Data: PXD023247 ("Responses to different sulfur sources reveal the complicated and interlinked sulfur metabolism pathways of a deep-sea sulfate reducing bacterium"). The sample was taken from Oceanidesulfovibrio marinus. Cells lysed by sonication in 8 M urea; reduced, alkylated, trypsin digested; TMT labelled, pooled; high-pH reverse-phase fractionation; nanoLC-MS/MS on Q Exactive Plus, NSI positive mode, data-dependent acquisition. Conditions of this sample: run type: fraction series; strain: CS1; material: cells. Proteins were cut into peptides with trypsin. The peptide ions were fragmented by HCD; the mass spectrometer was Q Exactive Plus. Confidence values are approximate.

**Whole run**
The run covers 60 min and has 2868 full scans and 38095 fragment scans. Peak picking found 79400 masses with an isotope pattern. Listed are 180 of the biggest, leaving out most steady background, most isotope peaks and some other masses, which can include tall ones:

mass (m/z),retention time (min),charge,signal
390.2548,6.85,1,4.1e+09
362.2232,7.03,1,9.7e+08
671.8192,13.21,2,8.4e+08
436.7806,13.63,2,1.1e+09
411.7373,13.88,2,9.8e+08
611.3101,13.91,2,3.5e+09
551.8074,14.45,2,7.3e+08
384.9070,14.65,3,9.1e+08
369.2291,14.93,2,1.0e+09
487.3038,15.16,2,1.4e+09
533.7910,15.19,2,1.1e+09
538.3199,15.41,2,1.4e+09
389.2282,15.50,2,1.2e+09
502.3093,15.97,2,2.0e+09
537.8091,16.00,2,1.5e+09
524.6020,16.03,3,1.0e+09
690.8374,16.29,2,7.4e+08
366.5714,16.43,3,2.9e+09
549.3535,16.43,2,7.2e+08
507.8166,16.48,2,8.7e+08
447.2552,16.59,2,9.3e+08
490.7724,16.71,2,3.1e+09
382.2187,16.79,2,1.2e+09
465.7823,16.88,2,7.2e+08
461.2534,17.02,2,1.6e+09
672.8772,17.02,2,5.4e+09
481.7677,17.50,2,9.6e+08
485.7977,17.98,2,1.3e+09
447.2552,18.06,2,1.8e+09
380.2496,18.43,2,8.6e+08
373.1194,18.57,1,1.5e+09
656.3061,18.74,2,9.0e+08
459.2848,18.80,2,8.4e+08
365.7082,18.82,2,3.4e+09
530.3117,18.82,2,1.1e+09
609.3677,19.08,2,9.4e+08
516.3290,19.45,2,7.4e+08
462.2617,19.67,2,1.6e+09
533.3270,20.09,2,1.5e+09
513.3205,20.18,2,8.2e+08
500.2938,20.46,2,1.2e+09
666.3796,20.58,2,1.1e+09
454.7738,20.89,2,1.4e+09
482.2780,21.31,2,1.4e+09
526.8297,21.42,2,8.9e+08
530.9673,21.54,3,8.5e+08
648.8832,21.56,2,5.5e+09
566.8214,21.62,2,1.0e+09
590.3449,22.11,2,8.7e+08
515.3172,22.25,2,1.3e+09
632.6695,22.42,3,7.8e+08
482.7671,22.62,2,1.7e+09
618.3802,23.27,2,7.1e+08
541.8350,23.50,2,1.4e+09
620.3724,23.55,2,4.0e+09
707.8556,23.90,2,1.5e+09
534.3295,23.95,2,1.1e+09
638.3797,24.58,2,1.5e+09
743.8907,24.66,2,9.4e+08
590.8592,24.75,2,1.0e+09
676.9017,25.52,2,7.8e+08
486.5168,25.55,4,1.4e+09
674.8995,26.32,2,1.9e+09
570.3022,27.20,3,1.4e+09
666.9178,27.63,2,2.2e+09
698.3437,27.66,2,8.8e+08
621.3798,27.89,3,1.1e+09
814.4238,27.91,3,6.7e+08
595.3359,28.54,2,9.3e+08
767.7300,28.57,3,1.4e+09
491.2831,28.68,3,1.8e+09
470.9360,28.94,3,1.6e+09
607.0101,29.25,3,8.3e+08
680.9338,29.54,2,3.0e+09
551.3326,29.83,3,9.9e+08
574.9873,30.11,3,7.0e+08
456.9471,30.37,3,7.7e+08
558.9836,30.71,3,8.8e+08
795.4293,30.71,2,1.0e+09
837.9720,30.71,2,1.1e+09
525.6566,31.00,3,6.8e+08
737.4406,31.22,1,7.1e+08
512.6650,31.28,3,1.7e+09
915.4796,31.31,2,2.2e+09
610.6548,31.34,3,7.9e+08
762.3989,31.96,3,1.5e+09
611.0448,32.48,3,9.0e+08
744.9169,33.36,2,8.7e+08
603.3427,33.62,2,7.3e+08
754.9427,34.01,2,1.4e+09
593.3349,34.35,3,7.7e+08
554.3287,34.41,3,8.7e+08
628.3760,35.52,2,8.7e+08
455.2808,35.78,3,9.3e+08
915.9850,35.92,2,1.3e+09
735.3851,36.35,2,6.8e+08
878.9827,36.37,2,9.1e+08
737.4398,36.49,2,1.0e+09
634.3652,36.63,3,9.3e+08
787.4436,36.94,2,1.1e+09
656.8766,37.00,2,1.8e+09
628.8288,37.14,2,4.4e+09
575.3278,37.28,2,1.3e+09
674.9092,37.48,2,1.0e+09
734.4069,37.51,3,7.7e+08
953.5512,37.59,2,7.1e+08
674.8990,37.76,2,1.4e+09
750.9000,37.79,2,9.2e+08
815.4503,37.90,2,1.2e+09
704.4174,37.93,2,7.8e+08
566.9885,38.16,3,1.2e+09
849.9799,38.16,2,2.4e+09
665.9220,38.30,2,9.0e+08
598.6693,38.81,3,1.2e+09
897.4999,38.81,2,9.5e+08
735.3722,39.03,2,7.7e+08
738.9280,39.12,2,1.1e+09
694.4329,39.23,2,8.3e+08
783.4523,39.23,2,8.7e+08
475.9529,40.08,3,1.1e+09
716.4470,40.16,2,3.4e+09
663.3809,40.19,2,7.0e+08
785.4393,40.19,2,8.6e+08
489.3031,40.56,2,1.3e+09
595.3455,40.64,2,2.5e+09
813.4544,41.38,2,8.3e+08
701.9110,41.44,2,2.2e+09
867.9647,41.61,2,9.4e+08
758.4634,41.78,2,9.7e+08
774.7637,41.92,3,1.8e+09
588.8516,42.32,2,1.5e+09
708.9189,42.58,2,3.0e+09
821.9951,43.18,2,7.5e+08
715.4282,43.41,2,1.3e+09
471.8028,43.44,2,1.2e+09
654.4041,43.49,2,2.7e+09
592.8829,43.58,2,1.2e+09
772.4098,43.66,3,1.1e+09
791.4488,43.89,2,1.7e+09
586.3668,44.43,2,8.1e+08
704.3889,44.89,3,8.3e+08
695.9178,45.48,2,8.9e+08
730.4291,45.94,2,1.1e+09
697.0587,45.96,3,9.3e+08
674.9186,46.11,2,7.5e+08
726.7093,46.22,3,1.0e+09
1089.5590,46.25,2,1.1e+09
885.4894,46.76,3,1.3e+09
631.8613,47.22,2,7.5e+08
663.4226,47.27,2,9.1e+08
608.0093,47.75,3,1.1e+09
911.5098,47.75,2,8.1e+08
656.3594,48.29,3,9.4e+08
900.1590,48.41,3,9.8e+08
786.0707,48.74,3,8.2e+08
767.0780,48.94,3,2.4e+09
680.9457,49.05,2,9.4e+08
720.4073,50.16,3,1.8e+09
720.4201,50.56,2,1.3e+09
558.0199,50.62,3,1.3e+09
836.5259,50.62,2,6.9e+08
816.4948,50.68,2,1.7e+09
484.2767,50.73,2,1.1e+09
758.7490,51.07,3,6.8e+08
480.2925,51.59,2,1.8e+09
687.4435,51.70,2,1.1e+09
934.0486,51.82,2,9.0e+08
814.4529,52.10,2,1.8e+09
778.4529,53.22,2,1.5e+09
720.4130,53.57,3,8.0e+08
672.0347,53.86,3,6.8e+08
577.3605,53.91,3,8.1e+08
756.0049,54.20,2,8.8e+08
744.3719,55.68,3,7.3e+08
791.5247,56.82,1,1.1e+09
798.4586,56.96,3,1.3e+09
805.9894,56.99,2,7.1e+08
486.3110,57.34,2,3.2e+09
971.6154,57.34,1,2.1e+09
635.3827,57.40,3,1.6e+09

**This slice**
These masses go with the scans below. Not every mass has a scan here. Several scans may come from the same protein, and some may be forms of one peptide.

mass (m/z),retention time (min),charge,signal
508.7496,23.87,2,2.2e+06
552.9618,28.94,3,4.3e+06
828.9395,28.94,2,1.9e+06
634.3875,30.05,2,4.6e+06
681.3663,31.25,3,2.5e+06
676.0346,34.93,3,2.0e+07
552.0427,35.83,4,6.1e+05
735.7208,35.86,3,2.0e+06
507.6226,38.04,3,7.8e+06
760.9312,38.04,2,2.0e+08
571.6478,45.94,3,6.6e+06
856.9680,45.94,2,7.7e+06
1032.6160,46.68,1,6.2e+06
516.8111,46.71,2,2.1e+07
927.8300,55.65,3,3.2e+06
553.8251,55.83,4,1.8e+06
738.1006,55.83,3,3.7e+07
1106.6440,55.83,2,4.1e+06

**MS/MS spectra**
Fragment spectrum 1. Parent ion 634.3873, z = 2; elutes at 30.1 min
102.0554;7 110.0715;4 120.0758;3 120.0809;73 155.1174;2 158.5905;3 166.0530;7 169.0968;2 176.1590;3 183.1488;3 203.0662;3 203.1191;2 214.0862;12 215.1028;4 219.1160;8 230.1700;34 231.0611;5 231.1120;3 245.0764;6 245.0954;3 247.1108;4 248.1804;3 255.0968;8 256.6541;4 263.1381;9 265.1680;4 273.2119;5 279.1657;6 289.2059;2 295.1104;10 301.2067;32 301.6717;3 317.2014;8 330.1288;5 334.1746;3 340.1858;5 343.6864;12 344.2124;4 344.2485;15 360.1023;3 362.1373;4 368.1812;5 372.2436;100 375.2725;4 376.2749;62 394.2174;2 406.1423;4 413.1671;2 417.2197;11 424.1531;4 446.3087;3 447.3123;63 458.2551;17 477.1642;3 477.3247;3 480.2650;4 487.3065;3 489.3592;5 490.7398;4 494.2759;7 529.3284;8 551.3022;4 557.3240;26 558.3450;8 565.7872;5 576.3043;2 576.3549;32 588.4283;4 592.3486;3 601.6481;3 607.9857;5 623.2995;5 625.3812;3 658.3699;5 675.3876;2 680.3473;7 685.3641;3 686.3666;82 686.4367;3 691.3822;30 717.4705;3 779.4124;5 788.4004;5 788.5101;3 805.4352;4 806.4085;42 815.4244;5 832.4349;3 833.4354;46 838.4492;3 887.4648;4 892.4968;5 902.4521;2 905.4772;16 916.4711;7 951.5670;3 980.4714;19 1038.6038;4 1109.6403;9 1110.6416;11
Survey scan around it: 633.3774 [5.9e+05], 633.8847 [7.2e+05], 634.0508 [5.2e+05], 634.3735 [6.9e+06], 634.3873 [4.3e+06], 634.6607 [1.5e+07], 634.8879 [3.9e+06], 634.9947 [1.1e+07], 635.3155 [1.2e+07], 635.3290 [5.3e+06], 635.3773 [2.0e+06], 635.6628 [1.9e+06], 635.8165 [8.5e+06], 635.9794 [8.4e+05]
First choice: (+229.16)-SYAEVIK(+229.16)
Estimated probability: 0.90
From: Helix-turn-helix transcriptional regulator (E8L03_05965, A0ABX6NEA5)
Ions assigned:
- 376.2749: y1
- 489.3592: y2
- 588.4283: y3
- 717.4705: y4
- 788.5101: y5
- 951.5670: y6
- 317.2014: b1
- 480.2650: b2
- 551.3022: b3
- 680.3473: b4
- 779.4124: b5
- 892.4968: b6
- 289.2059: a1
- 625.3812: p-H2O^2
- 102.0554: immonium E
- 230.1700: cleaved tag

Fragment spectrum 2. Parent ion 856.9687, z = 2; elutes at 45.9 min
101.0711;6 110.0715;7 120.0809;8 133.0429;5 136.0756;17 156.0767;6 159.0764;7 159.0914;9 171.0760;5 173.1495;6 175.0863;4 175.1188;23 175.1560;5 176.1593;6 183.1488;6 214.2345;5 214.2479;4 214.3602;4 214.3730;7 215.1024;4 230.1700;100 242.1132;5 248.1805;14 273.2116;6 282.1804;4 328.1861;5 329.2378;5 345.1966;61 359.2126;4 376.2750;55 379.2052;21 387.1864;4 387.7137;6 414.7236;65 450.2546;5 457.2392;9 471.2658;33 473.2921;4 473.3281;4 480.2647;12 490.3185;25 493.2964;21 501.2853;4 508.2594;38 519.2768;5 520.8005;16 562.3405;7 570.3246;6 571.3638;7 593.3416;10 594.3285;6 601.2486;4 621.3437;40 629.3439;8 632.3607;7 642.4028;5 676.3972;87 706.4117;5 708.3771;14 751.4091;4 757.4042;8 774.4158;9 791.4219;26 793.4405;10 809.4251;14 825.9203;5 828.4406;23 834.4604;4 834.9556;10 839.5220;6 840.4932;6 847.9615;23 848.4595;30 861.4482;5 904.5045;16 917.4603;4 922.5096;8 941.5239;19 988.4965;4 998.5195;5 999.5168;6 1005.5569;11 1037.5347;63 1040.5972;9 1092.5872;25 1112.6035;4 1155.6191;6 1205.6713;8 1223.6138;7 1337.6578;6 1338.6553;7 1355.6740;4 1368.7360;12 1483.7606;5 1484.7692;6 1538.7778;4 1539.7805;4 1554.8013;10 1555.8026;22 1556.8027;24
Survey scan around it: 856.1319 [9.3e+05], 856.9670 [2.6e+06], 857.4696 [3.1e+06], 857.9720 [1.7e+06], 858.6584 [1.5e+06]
First choice: (+229.16)-DYLSTLDWNK(+229.16)
Estimated probability: 0.99
From: Phosphoribosylaminoimidazole-succinocarboxamide synthase (purC, A0ABX6NNK1)
Ions assigned:
- 376.2750: y1
- 490.3185: y2
- 676.3972: y3
- 791.4219: y4
- 904.5045: y5
- 1005.5569: y6
- 1092.5872: y7
- 1205.6713: y8
- 1368.7360: y9
- 345.1966: b1
- 508.2594: b2
- 621.3437: b3
- 708.3771: b4
- 809.4251: b5
- 922.5096: b6
- 1037.5347: b7
- 1223.6138: b8
- 1337.6578: b9
- 473.2921: y2-NH3
- 594.3285: y8-H2O^2
- 480.2647: a2
- 847.9615: p-H2O^2
- 848.4595: p-NH3^2
- 136.0756: immonium Y
- 159.0914: immonium W
- 230.1700: cleaved tag
- 1338.6553: b9 13C

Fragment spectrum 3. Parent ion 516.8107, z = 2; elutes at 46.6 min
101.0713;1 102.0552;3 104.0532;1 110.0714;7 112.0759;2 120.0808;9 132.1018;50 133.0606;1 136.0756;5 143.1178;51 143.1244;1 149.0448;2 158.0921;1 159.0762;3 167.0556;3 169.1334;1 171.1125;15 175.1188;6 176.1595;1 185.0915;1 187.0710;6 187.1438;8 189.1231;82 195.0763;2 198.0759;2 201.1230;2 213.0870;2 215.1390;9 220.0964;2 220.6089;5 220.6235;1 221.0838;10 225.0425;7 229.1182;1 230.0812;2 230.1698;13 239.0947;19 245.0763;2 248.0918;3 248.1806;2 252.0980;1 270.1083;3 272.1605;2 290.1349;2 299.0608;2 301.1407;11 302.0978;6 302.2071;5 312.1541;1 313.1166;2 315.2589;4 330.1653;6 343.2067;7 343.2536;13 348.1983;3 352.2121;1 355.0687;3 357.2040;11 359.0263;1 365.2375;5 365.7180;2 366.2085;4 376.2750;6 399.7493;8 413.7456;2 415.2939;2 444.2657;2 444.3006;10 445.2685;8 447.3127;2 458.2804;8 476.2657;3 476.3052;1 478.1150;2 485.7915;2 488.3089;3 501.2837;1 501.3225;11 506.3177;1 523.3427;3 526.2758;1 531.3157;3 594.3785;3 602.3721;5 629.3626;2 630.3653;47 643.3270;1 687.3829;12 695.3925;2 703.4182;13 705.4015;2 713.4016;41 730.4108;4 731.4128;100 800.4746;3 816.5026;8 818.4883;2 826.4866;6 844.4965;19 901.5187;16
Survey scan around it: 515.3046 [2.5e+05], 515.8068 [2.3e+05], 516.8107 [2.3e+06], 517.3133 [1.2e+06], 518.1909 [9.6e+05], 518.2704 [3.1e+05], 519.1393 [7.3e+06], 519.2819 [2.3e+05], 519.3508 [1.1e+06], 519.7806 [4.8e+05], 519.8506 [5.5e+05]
First choice: (+229.16)-LTGETLGL
Estimated probability: 0.99
From: Phosphoribosylaminoimidazole-succinocarboxamide synthase (purC, A0ABX6NNK1)
Ions assigned:
- 132.1018: y1
- 189.1231: y2
- 302.2071: y3
- 343.2536: b1
- 444.3006: b2
- 501.3225: b3
- 630.3653: b4
- 731.4128: b5
- 844.4965: b6
- 901.5187: b7
- 171.1125: y2-H2O
- 713.4016: b5-H2O
- 826.4866: b6-H2O
- 315.2589: a1
- 602.3721: a4
- 703.4182: a5
- 816.5026: a6
- 159.0762: TG internal
- 187.0710: GE internal
- 187.1438: TL-CO internal
- 215.1390: TL internal
- 272.1605: TLG internal
- 102.0552: immonium E
- 230.1698: cleaved tag

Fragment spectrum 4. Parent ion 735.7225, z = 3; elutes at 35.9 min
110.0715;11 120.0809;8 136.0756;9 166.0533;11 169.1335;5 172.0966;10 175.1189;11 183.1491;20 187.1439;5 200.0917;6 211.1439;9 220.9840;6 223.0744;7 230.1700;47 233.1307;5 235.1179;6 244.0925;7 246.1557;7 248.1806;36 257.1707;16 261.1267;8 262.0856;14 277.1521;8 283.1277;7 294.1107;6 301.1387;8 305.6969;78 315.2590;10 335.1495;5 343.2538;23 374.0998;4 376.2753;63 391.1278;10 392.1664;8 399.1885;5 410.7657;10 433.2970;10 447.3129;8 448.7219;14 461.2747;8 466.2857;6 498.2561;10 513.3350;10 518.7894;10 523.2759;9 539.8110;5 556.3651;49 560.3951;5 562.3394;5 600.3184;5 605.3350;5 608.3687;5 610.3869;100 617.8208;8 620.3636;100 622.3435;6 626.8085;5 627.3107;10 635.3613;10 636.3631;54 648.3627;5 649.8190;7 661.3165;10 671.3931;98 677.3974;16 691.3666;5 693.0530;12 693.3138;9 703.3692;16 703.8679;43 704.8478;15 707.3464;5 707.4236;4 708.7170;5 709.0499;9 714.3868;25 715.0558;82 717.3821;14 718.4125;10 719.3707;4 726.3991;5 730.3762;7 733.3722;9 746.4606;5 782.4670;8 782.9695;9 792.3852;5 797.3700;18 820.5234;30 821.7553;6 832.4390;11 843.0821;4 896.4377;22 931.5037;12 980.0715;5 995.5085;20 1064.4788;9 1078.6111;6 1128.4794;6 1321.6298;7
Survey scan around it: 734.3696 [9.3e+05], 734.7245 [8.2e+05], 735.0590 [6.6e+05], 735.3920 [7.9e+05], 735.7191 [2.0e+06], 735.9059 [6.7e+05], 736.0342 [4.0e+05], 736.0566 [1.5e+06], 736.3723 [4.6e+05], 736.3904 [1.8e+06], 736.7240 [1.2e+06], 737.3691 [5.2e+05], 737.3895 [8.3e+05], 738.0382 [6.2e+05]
First choice: (+229.16)-M(+15.99)SAFDVVM(+15.99)NEPIPHK(+229.16)
Estimated probability: 0.99
From: Phosphoribosylaminoimidazole-succinocarboxamide synthase (purC, A0ABX6NNK1)
Ions assigned:
- 376.2753: y1
- 513.3350: y2
- 257.1707: y2^2
- 610.3869: y3
- 305.6969: y3^2
- 820.5234: y5
- 410.7657: y5^2
- 797.3700: b5
- 896.4377: b6
- 995.5085: b7
- 466.2857: y6-H2O^2
- 733.3722: b5-CH4SO
- 832.4390: b6-CH4SO
- 931.5037: b7-CH4SO
- 1321.6298: b10-CH4SO
- 714.3868: p-CH4SO^3
- 391.1278: M(+15.99)NE internal
- 110.0715: immonium H
- 120.0809: immonium F
- 230.1700: cleaved tag

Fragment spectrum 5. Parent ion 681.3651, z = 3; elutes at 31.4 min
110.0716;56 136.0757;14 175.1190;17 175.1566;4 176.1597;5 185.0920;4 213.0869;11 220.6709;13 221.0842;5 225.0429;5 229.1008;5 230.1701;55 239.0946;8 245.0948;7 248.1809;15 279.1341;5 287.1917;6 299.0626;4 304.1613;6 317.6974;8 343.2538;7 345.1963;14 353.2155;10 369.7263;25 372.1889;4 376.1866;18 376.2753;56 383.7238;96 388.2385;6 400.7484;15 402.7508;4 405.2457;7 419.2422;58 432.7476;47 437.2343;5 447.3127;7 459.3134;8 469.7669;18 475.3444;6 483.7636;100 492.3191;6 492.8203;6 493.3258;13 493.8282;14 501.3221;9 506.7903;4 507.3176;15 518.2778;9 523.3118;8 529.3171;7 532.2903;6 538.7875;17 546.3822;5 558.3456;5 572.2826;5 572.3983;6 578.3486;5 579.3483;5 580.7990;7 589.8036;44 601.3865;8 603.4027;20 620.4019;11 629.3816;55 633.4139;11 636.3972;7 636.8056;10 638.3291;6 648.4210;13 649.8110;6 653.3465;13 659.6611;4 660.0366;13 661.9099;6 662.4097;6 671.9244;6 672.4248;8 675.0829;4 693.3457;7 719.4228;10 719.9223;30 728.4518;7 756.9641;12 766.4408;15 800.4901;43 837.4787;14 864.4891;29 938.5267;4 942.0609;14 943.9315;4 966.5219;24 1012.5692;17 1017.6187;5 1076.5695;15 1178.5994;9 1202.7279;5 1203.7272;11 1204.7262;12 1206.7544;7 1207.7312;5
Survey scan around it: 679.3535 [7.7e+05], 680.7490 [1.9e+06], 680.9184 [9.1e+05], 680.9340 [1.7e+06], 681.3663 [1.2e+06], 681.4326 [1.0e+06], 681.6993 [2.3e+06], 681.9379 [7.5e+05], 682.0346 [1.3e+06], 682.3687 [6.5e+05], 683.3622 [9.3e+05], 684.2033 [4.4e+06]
First choice: (+229.16)-ITGGAHAEPDPM(+15.99)LMK(+229.16)
Estimated probability: 0.85
Other possibilities: (+229.16)-ITGGAHAEPDPMLM(+15.99)K(+229.16) (0.15)
From: Helix-turn-helix transcriptional regulator (E8L03_05965, A0ABX6NEA5)
Ions assigned (top candidate):
- 376.2753: y1
- 507.3176: y2
- 620.4019: y3
- 864.4891: y5
- 432.7476: y5^2
- 1076.5695: y7
- 538.7875: y7^2
- 343.2538: b1
- 501.3221: b3
- 558.3456: b4
- 629.3816: b5
- 766.4408: b6
- 383.7238: b6^2
- 837.4787: b7
- 419.2422: b7^2
- 966.5219: b8
- 483.7636: b8^2
- 532.2903: b9^2
- 1178.5994: b10
- 589.8036: b10^2
- 638.3291: b11^2
- 800.4901: y5-CH4SO
- 400.7484: y5-CH4SO^2
- 1012.5692: y7-CH4SO
- 506.7903: y7-CH4SO^2
- 580.7990: b10-H2O^2
- 601.3865: a5
- 938.5267: a8
- 660.0366: p-CH4SO^3
- 185.0920: PD-CO internal
- 213.0869: PD internal
- 245.0948: PM(+15.99) internal
- 110.0716: immonium H
- 230.1701: cleaved tag

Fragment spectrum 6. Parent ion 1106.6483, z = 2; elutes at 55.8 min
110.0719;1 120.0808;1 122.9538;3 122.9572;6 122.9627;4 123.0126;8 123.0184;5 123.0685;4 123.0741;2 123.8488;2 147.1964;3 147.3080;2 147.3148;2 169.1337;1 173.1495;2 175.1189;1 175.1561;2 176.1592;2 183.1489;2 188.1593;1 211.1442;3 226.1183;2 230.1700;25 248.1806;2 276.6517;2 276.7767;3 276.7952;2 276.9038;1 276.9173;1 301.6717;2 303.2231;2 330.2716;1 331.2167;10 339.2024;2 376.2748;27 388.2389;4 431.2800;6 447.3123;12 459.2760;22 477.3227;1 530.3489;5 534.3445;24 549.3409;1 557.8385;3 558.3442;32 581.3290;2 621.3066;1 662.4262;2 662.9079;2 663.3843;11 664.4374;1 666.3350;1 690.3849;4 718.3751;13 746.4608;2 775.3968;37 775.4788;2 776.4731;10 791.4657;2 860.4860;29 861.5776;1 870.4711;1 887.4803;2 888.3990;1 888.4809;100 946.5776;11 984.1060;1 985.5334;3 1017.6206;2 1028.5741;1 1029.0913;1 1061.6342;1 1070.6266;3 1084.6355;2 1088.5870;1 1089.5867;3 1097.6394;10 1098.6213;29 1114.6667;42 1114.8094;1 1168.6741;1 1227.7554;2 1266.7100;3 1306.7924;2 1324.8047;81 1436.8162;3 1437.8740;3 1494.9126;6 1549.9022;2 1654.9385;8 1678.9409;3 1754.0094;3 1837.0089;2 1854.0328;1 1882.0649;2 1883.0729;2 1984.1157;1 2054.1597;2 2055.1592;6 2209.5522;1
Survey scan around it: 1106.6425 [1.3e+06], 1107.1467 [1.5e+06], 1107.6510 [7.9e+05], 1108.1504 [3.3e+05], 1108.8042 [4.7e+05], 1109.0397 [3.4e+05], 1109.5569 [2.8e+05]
First choice: (+229.16)-TGAVC(+57.02)GIPLPAGLLESAK(+229.16)
Estimated probability: 0.99
From: Phosphoribosylaminoimidazole-succinocarboxamide synthase (purC, A0ABX6NNK1)
Ions assigned:
- 376.2748: y1
- 447.3123: y2
- 534.3445: y3
- 663.3843: y4
- 776.4731: y5
- 946.5776: y7
- 1017.6206: y8
- 1114.6667: y9
- 557.8385: y9^2
- 1227.7554: y10
- 1324.8047: y11
- 662.9079: y11^2
- 1494.9126: y13
- 1654.9385: y14
- 1754.0094: y15
- 1882.0649: y17
- 331.2167: b1
- 388.2389: b2
- 459.2760: b3
- 558.3442: b4
- 718.3751: b5
- 775.3968: b6
- 888.4809: b7
- 985.5334: b8
- 1098.6213: b9
- 1266.7100: b11
- 1436.8162: b13
- 1549.9022: b14
- 1678.9409: b15
- 1837.0089: b17
- 1306.7924: y11-H2O
- 870.4711: b7-H2O
- 303.2231: a1
- 431.2800: a3
- 530.3489: a4
- 690.3849: a5
- 860.4860: a7
- 1070.6266: a9
- 1097.6394: p-H2O^2
- 183.1489: IP-CO internal
- 211.1442: IP internal
- 226.1183: PAG internal
- 339.2024: LPAG internal
- 549.3409: PLPAGL internal
- 581.3290: PAGLLE internal
- 230.1700: cleaved tag
- 1883.0729: y17 13C

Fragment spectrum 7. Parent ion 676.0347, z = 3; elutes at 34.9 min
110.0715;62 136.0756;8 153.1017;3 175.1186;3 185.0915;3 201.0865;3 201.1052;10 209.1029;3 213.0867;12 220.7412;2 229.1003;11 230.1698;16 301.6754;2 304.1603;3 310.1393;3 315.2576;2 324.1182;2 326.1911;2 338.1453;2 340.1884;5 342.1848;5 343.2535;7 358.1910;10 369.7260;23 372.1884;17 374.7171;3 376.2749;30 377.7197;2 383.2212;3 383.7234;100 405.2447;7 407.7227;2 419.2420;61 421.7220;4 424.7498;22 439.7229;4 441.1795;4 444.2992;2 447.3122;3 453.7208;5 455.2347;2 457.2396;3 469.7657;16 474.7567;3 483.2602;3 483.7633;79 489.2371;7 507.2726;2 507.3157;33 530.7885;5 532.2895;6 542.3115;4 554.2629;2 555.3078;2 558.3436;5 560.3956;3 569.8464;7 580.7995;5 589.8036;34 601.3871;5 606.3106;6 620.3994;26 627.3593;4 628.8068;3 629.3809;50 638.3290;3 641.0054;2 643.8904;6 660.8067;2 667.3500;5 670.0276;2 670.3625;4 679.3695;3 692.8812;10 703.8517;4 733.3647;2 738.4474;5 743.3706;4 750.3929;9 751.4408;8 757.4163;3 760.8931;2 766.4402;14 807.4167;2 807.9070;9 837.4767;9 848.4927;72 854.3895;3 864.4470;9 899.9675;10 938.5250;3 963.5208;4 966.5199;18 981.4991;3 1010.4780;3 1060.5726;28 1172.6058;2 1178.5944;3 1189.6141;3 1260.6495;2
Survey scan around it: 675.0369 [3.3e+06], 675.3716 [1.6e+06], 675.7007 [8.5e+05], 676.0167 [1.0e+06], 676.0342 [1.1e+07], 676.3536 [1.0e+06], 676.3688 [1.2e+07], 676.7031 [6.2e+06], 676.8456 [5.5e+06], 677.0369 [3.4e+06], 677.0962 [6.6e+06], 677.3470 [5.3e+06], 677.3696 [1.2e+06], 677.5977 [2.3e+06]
Against scan 5, this peptide measures about 15.99 Da lighter. The peaks in common include that scan's b8^2, b9^2, b10, b10^2, b11^2, y1, y2 and y3. Moved by the same mass, divided by the ion's charge: that scan's y5 to 848.4927, y5^2 to 424.7498, y7 to 1060.5726, y7^2 to 530.7885.
First choice: (+229.16)-ITGGAHAEPDPMLMK(+229.16)
Estimated probability: 0.99
From: Helix-turn-helix transcriptional regulator (E8L03_05965, A0ABX6NEA5)
Ions assigned:
- 376.2749: y1
- 507.3157: y2
- 620.3994: y3
- 751.4408: y4
- 848.4927: y5
- 424.7498: y5^2
- 963.5208: y6
- 1060.5726: y7
- 530.7885: y7^2
- 1189.6141: y8
- 1260.6495: y9
- 343.2535: b1
- 444.2992: b2
- 558.3436: b4
- 629.3809: b5
- 766.4402: b6
- 383.7234: b6^2
- 837.4767: b7
- 419.2420: b7^2
- 966.5199: b8
- 483.7633: b8^2
- 532.2895: b9^2
- 1178.5944: b10
- 589.8036: b10^2
- 638.3290: b11^2
- 703.8517: b12^2
- 374.7171: b6-H2O^2
- 474.7567: b8-H2O^2
- 580.7995: b10-H2O^2
- 315.2576: a1
- 601.3871: a5
- 738.4474: a6
- 938.5250: a8
- 670.0276: p-H2O^3
- 670.3625: p-NH3^3
- 185.0915: PD-CO internal
- 201.0865: AE internal
- 201.1052: PM-CO internal
- 209.1029: AH internal
- 213.0867: PD internal
- 229.1003: PM internal
- 310.1393: PDP internal
- 338.1453: HAE internal
- 342.1848: PML internal
- 441.1795: PDPM internal
- 554.2629: PDPML internal
- 110.0715: immonium H
- 230.1698: cleaved tag

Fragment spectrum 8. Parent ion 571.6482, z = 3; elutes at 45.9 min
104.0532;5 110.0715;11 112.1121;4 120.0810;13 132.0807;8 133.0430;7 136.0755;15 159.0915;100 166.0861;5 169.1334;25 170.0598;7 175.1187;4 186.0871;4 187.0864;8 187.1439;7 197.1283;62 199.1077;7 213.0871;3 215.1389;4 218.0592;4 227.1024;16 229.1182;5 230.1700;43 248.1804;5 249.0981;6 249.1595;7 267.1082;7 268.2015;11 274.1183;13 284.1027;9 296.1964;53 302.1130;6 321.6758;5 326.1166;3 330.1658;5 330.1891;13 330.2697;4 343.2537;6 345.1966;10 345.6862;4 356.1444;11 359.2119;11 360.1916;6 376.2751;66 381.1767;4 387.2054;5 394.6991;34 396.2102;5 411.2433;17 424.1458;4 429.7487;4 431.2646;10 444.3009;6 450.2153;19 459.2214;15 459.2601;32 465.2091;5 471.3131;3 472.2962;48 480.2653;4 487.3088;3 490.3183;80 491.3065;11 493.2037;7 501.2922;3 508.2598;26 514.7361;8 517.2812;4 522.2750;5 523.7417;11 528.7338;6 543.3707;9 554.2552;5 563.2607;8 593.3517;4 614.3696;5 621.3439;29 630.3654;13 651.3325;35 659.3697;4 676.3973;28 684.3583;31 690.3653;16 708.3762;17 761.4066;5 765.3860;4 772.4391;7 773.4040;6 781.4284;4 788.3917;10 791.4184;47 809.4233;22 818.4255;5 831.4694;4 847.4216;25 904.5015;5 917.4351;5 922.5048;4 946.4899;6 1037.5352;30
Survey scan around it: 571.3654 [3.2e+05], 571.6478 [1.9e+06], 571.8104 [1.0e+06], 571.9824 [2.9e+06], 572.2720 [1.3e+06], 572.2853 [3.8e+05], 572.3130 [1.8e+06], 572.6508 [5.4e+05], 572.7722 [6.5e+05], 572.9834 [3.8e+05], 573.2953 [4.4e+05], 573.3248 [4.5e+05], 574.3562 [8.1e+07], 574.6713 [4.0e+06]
Same neutral mass as scan 2, in a different charge state and at about the same time. Shared peaks include scan 2's b5, b6, b7, y1, y2, y3, y4 and y5.
First choice: (+229.16)-DYLSTLDWNK(+229.16)
Estimated probability: 0.99
From: Phosphoribosylaminoimidazole-succinocarboxamide synthase (purC, A0ABX6NNK1)
Ions assigned:
- 376.2751: y1
- 490.3183: y2
- 676.3973: y3
- 791.4184: y4
- 904.5015: y5
- 345.1966: b1
- 508.2598: b2
- 621.3439: b3
- 708.3762: b4
- 809.4233: b5
- 922.5048: b6
- 1037.5352: b7
- 659.3697: y3-NH3
- 330.1891: y3-NH3^2
- 690.3653: b4-H2O
- 480.2653: a2
- 593.3517: a3
- 781.4284: a5
- 330.1658: TLD internal
- 136.0755: immonium Y
- 159.0915: immonium W
- 230.1700: cleaved tag

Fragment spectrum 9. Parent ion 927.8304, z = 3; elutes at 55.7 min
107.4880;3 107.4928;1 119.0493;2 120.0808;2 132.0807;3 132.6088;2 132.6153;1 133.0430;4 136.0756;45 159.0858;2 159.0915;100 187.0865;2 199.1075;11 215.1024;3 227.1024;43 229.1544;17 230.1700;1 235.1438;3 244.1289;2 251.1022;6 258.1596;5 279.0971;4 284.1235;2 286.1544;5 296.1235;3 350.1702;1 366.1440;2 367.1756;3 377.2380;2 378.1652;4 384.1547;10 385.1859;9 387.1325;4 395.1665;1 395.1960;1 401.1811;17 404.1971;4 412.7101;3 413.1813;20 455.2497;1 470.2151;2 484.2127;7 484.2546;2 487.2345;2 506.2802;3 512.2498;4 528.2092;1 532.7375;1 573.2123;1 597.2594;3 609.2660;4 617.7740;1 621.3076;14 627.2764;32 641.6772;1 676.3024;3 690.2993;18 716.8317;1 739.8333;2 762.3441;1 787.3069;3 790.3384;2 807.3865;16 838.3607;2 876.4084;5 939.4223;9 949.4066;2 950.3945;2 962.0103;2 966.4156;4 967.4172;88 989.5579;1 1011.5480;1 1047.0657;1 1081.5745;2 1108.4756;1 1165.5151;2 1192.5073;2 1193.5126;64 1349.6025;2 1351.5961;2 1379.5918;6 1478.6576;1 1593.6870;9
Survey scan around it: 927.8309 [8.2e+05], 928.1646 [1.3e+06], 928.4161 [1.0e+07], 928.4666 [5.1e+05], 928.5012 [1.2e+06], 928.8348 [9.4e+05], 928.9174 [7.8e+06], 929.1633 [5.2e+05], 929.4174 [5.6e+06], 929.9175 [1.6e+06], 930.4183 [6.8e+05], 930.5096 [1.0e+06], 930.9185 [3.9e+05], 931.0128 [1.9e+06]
First choice: (+229.16)-RFEDIVPNHLLETEVASFPEPL
Estimated probability: 0.40
Other possibilities: something else (0.60)
From: Phosphoribosylaminoimidazole-succinocarboxamide synthase (purC, A0ABX6NNK1), if the peptide is right
Ions assigned:
- 229.1544: y2
- 455.2497: y4
- 989.5579: b6
- 962.0103: b14^2
- 1011.5480: b15^2
- 1047.0657: b16^2
- 1081.5745: b17-H2O^2
- 120.0808: immonium F
- 230.1700: cleaved tag

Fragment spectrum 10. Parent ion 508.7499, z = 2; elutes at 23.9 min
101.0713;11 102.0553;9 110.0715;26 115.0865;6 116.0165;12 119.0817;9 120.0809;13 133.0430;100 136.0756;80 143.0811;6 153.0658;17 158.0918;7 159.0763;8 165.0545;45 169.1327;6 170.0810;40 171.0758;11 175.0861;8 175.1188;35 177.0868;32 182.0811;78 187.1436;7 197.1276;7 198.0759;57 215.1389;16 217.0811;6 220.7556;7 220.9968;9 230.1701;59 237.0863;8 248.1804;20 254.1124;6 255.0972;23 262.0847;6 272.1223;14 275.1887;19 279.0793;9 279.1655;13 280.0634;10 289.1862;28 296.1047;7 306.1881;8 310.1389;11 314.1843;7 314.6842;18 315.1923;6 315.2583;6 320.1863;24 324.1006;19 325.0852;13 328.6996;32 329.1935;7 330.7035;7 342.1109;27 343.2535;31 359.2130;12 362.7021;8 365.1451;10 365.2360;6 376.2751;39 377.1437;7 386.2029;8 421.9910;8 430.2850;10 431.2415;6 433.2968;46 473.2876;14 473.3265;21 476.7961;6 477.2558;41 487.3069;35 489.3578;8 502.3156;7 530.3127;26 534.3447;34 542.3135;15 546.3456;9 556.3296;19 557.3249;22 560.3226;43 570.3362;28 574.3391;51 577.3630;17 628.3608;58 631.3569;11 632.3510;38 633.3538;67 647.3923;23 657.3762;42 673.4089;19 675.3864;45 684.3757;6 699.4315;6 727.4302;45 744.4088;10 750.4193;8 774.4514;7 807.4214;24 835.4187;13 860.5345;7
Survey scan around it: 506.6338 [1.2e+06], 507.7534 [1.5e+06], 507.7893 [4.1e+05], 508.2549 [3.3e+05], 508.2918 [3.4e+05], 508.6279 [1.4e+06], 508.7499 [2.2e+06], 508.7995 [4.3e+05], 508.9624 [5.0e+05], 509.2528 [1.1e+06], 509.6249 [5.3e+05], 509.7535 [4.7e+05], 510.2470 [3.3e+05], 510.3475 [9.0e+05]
First choice: (+229.16)-LSGSTC(+57.02)Y
Estimated probability: 0.99
From: Helix-turn-helix transcriptional regulator (E8L03_05965, A0ABX6NEA5)
Ions assigned:
- 182.0811: y1
- 342.1109: y2
- 343.2535: b1
- 430.2850: b2
- 487.3069: b3
- 574.3391: b4
- 675.3864: b5
- 835.4187: b6
- 324.1006: y2-H2O
- 556.3296: b4-H2O
- 657.3762: b5-H2O
- 315.2583: a1
- 546.3456: a4
- 647.3923: a5
- 807.4214: a6
- 133.0430: immonium C(cam)
- 136.0756: immonium Y
- 230.1701: cleaved tag

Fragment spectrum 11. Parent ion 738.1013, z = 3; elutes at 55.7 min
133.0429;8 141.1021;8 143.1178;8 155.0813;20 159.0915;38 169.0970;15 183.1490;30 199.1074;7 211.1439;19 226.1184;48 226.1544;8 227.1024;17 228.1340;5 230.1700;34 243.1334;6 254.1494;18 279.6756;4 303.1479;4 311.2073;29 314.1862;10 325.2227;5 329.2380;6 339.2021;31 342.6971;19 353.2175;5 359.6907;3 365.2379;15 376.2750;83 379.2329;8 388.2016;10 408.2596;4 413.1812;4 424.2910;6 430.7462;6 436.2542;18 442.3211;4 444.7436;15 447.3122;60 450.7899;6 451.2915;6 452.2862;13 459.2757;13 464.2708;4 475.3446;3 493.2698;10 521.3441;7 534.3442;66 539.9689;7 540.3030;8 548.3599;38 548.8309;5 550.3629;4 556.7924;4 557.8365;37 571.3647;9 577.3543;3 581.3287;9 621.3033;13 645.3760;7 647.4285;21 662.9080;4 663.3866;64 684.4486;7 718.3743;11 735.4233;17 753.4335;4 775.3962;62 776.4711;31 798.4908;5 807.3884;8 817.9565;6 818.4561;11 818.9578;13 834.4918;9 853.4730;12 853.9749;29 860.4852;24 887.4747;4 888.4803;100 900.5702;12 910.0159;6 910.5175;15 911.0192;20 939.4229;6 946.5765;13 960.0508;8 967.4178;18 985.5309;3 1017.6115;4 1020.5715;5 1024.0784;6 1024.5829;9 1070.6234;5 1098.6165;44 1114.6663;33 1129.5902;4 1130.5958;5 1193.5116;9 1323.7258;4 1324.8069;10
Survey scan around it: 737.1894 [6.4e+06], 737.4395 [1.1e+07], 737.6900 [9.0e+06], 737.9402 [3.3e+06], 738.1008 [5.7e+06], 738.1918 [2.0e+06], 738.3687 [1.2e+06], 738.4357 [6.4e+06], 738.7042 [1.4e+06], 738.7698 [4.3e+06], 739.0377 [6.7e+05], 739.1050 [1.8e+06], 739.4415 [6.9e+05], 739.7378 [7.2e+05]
The same neutral mass as scan 6, at another charge and at about the same time. The peaks in common include scan 6's y4, y5, y7, y8, y9, y9^2, y11 and y11^2.
First choice: (+229.16)-TGAVC(+57.02)GIPLPAGLLESAK(+229.16)
Estimated probability: 0.99
From: Phosphoribosylaminoimidazole-succinocarboxamide synthase (purC, A0ABX6NNK1)
Ions assigned:
- 376.2750: y1
- 447.3122: y2
- 534.3442: y3
- 663.3866: y4
- 776.4711: y5
- 946.5765: y7
- 1017.6115: y8
- 1114.6663: y9
- 557.8365: y9^2
- 1324.8069: y11
- 662.9080: y11^2
- 459.2757: b3
- 718.3743: b5
- 775.3962: b6
- 888.4803: b7
- 985.5309: b8
- 1098.6165: b9
- 1323.7258: b12
- 645.3760: y4-H2O
- 548.8309: y9-H2O^2
- 860.4852: a7
- 1070.6234: a9
- 141.1021: PA-CO internal
- 169.0970: PA internal
- 183.1490: IP-CO internal
- 211.1439: IP internal
- 226.1184: PAG internal
- 228.1340: GAV internal
- 243.1334: LE internal
- 339.2021: LPAG internal
- 379.2329: PLPA internal
- 436.2542: PLPAG internal
- 452.2862: PAGLL internal
- 581.3287: PAGLLE internal
- 133.0429: immonium C(cam)
- 230.1700: cleaved tag

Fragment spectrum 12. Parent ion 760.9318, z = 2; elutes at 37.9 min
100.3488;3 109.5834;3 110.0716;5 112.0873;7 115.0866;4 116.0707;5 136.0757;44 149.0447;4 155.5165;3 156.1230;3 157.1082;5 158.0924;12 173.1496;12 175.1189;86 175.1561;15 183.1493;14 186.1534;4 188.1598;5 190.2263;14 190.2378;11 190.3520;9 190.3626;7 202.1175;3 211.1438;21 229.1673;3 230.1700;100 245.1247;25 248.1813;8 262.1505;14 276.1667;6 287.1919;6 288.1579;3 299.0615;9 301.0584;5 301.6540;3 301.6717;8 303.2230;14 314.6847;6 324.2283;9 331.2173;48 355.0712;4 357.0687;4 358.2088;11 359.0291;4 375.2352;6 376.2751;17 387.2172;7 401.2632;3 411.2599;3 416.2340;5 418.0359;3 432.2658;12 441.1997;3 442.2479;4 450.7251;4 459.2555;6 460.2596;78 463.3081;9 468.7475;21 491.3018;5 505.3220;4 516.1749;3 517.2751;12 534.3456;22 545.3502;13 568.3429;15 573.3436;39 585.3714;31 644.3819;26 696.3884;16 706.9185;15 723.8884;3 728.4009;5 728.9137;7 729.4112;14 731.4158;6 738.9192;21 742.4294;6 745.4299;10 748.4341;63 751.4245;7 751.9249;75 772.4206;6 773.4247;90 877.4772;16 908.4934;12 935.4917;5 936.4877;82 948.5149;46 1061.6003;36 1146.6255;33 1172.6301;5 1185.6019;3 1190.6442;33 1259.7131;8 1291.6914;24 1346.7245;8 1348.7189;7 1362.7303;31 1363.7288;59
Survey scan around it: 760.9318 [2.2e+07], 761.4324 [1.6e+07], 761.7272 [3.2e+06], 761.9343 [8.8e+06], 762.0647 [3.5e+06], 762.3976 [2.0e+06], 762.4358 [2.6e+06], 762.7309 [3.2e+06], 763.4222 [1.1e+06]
First choice: (+229.16)-TEIAEYPLISR
Estimated probability: 0.99
From: Phosphoribosylaminoimidazole-succinocarboxamide synthase (purC, A0ABX6NNK1)
Ions assigned:
- 175.1189: y1
- 262.1505: y2
- 375.2352: y3
- 585.3714: y5
- 748.4341: y6
- 877.4772: y7
- 948.5149: y8
- 1061.6003: y9
- 1190.6442: y10
- 331.2173: b1
- 460.2596: b2
- 573.3436: b3
- 644.3819: b4
- 773.4247: b5
- 936.4877: b6
- 1146.6255: b8
- 1259.7131: b9
- 157.1082: y1-H2O
- 158.0924: y1-NH3
- 245.1247: y2-NH3
- 358.2088: y3-NH3
- 568.3429: y5-NH3
- 731.4158: y6-NH3
- 1172.6301: y10-H2O
- 442.2479: b2-H2O
- 303.2230: a1
- 432.2658: a2
- 545.3502: a3
- 745.4299: a5
- 908.4934: a6
- 751.9249: p-H2O^2
- 183.1493: PL-CO internal
- 211.1438: PL internal
- 324.2283: PLI internal
- 411.2599: PLIS internal
- 112.0873: immonium R-NH3
- 136.0757: immonium Y
- 230.1700: cleaved tag

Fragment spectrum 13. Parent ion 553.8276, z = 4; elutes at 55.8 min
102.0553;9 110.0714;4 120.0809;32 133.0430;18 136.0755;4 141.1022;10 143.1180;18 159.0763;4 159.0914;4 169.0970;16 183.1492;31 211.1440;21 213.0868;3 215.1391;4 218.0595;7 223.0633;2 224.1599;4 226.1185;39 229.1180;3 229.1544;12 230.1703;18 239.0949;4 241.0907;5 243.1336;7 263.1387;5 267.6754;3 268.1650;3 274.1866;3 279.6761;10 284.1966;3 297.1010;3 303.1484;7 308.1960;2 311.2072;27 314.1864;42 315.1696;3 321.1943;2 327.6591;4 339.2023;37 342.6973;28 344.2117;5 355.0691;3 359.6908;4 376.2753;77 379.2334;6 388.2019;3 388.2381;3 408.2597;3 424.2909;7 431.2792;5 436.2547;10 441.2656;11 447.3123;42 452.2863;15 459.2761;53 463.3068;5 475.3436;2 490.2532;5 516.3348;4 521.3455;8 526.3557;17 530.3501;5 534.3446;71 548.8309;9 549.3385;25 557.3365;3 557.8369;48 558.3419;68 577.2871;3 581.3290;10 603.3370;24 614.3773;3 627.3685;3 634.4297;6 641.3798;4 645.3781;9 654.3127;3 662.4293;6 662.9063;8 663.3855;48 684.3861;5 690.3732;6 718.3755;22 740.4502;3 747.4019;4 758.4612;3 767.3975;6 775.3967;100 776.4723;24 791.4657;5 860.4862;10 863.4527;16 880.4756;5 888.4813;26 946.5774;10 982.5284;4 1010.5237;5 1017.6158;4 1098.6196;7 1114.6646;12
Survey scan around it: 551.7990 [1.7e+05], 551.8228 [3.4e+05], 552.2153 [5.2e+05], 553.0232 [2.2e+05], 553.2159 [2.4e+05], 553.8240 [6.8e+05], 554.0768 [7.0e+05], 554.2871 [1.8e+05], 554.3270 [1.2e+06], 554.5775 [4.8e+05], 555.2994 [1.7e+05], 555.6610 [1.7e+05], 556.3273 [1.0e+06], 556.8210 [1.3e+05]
Same neutral mass as scan 6, at another charge and at about the same time. Recurring here: scan 6's y3, y4, y5, y7, y8, y9, y9^2 and y11^2.
First choice: (+229.16)-TGAVC(+57.02)GIPLPAGLLESAK(+229.16)
Estimated probability: 0.99
From: Phosphoribosylaminoimidazole-succinocarboxamide synthase (purC, A0ABX6NNK1)
Ions assigned:
- 376.2753: y1
- 447.3123: y2
- 224.1599: y2^2
- 534.3446: y3
- 267.6754: y3^2
- 663.3855: y4
- 776.4723: y5
- 946.5774: y7
- 1017.6158: y8
- 1114.6646: y9
- 557.8369: y9^2
- 614.3773: y10^2
- 662.9063: y11^2
- 388.2381: b2
- 459.2761: b3
- 558.3419: b4
- 718.3755: b5
- 775.3967: b6
- 888.4813: b7
- 1098.6196: b9
- 516.3348: y3-H2O
- 645.3781: y4-H2O
- 758.4612: y5-H2O
- 548.8309: y9-H2O^2
- 441.2656: b3-H2O
- 431.2792: a3
- 530.3501: a4
- 747.4019: a6
- 860.4862: a7
- 141.1022: PA-CO internal
- 159.0763: SA internal
- 169.0970: PA internal
- 183.1492: IP-CO internal
- 211.1440: IP internal
- 215.1391: LE-CO internal
- 218.0595: C(+57.02)G internal
- 226.1185: PAG internal
- 243.1336: LE internal
- 268.1650: GIP internal
- 284.1966: GLL internal
- 308.1960: PLP internal
- 339.2023: LPAG internal
- 379.2334: PLPA internal
- 436.2547: PLPAG internal
- 452.2863: PAGLL internal
- 549.3385: PLPAGL internal
- 581.3290: PAGLLE internal
- 102.0553: immonium E
- 133.0430: immonium C(cam)
- 230.1703: cleaved tag

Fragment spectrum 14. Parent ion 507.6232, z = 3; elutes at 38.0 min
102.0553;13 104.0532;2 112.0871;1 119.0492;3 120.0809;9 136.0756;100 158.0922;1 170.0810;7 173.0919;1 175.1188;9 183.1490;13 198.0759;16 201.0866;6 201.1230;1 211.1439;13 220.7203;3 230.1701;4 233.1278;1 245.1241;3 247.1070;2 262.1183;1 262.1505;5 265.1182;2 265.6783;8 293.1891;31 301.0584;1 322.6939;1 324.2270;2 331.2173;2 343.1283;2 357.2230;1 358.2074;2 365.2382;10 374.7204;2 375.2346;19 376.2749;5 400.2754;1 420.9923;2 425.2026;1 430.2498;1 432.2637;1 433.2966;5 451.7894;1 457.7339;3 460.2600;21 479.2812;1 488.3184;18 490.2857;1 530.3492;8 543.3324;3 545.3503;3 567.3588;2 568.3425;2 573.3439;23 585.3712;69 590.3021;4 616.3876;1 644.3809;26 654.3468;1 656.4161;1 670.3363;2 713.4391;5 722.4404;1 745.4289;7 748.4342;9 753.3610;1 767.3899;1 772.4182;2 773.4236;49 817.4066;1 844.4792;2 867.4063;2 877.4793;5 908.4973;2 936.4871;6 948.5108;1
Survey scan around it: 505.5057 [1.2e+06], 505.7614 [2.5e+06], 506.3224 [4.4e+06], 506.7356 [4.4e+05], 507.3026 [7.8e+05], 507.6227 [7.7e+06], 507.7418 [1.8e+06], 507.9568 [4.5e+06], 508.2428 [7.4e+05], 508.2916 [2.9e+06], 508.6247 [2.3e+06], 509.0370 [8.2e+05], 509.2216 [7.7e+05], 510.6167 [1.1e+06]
The same neutral mass as scan 12, in a different charge state and at about the same time. The peaks in common include that scan's b6, y1, y2, y3, y5, y6, y7 and y8.
First choice: (+229.16)-TEIAEYPLISR
Estimated probability: 0.99
From: Phosphoribosylaminoimidazole-succinocarboxamide synthase (purC, A0ABX6NNK1)
Ions assigned:
- 175.1188: y1
- 262.1505: y2
- 375.2346: y3
- 488.3184: y4
- 585.3712: y5
- 293.1891: y5^2
- 748.4342: y6
- 374.7204: y6^2
- 877.4793: y7
- 948.5108: y8
- 331.2173: b1
- 460.2600: b2
- 573.3439: b3
- 644.3809: b4
- 773.4236: b5
- 936.4871: b6
- 158.0922: y1-NH3
- 245.1241: y2-NH3
- 357.2230: y3-H2O
- 358.2074: y3-NH3
- 567.3588: y5-H2O
- 568.3425: y5-NH3
- 432.2637: a2
- 545.3503: a3
- 616.3876: a4
- 745.4289: a5
- 908.4973: a6
- 173.0919: AE-CO internal
- 183.1490: PL-CO internal
- 201.0866: AE internal
- 201.1230: IS internal
- 211.1439: PL internal
- 324.2270: PLI internal
- 102.0553: immonium E
- 112.0871: immonium R-NH3
- 136.0756: immonium Y
- 230.1701: cleaved tag

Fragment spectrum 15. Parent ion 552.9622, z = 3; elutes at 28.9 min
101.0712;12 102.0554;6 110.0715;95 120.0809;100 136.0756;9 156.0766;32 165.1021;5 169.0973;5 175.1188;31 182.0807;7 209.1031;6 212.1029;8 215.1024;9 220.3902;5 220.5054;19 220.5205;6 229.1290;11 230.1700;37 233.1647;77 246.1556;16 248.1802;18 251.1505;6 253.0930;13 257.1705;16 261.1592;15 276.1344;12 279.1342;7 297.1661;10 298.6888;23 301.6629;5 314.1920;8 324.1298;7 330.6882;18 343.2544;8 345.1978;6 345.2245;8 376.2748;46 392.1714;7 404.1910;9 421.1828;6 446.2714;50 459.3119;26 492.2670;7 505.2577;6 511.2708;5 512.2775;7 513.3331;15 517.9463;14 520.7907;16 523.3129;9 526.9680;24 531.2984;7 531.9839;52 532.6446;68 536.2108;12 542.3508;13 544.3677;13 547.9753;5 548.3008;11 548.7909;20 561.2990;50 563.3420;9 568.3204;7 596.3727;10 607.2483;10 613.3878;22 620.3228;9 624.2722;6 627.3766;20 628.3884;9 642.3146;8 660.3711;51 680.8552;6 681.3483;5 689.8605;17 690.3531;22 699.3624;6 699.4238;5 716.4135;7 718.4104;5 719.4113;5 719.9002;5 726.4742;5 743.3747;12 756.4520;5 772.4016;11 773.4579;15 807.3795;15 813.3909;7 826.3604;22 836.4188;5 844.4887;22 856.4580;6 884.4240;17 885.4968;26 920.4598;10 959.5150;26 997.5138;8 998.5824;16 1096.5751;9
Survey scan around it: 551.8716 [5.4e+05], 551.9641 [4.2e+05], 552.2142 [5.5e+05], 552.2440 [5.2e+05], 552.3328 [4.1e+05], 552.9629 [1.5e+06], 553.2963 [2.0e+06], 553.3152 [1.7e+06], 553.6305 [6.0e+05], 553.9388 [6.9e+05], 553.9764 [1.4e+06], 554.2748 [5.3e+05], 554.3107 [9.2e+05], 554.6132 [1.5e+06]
First choice: LFQTAHDAIVDTVAR
Estimated probability: 0.99
From: Small ribosomal subunit protein uS2 (rpsB, A0A6P1ZKW0)
Ions assigned:
- 175.1188: y1
- 246.1556: y2
- 345.2245: y3
- 446.2714: y4
- 660.3711: y6
- 330.6882: y6^2
- 773.4579: y7
- 844.4887: y8
- 959.5150: y9
- 772.4016: y14^2
- 261.1592: b2
- 561.2990: b5
- 813.3909: b7
- 884.4240: b8
- 997.5138: b9
- 1096.5751: b10
- 548.7909: b10^2
- 229.1290: y2-NH3
- 689.8605: y13-H2O^2
- 690.3531: y13-NH3^2
- 233.1647: a2
- 209.1031: AH internal
- 215.1024: VD internal
- 253.0930: HD internal
- 276.1344: FQ internal
- 324.1298: AHD internal
- 101.0712: immonium Q
- 110.0715: immonium H
- 120.0809: immonium F

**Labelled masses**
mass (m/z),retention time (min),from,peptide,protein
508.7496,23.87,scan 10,(+229.16)-LSGSTC(+57.02)Y,Helix-turn-helix transcriptional regulator (A0ABX6NEA5)
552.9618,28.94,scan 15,LFQTAHDAIVDTVAR,rpsB
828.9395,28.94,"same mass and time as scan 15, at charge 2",LFQTAHDAIVDTVAR,rpsB
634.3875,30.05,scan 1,(+229.16)-SYAEVIK(+229.16),Helix-turn-helix transcriptional regulator (A0ABX6NEA5)
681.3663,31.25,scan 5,(+229.16)-ITGGAHAEPDPM(+15.99)LMK(+229.16) (site uncertain),Helix-turn-helix transcriptional regulator (A0ABX6NEA5)
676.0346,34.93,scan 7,(+229.16)-ITGGAHAEPDPMLMK(+229.16),Helix-turn-helix transcriptional regulator (A0ABX6NEA5)
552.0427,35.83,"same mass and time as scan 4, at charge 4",(+229.16)-M(+15.99)SAFDVVM(+15.99)NEPIPHK(+229.16),purC
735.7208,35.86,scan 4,(+229.16)-M(+15.99)SAFDVVM(+15.99)NEPIPHK(+229.16),purC
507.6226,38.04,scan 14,(+229.16)-TEIAEYPLISR,purC
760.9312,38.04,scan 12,(+229.16)-TEIAEYPLISR,purC
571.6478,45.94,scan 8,(+229.16)-DYLSTLDWNK(+229.16),purC
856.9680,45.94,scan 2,(+229.16)-DYLSTLDWNK(+229.16),purC
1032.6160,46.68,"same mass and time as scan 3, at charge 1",(+229.16)-LTGETLGL,purC
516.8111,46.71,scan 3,(+229.16)-LTGETLGL,purC
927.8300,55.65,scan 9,(+229.16)-RFEDIVPNHLLETEVASFPEPL (only a guess),"purC, if the peptide is right"
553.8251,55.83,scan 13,(+229.16)-TGAVC(+57.02)GIPLPAGLLESAK(+229.16),purC
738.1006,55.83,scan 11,(+229.16)-TGAVC(+57.02)GIPLPAGLLESAK(+229.16),purC
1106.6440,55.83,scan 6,(+229.16)-TGAVC(+57.02)GIPLPAGLLESAK(+229.16),purC

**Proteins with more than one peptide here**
- Scans 1, 5, 7 and 10: 3 peptides of Helix-turn-helix transcriptional regulator (E8L03_05965, A0ABX6NEA5). These scans cover residues 152-158, 233-239 and 245-259 of its 338 residues.
- Scans 2, 3, 4, 6, 8, 11, 12, 13 and 14: 5 peptides of Phosphoribosylaminoimidazole-succinocarboxamide synthase (purC, A0ABX6NNK1). These scans cover residues 7-17, 39-53, 129-146, 256-265 and 291-298 of its 298 residues. Scan 9 may belong here too.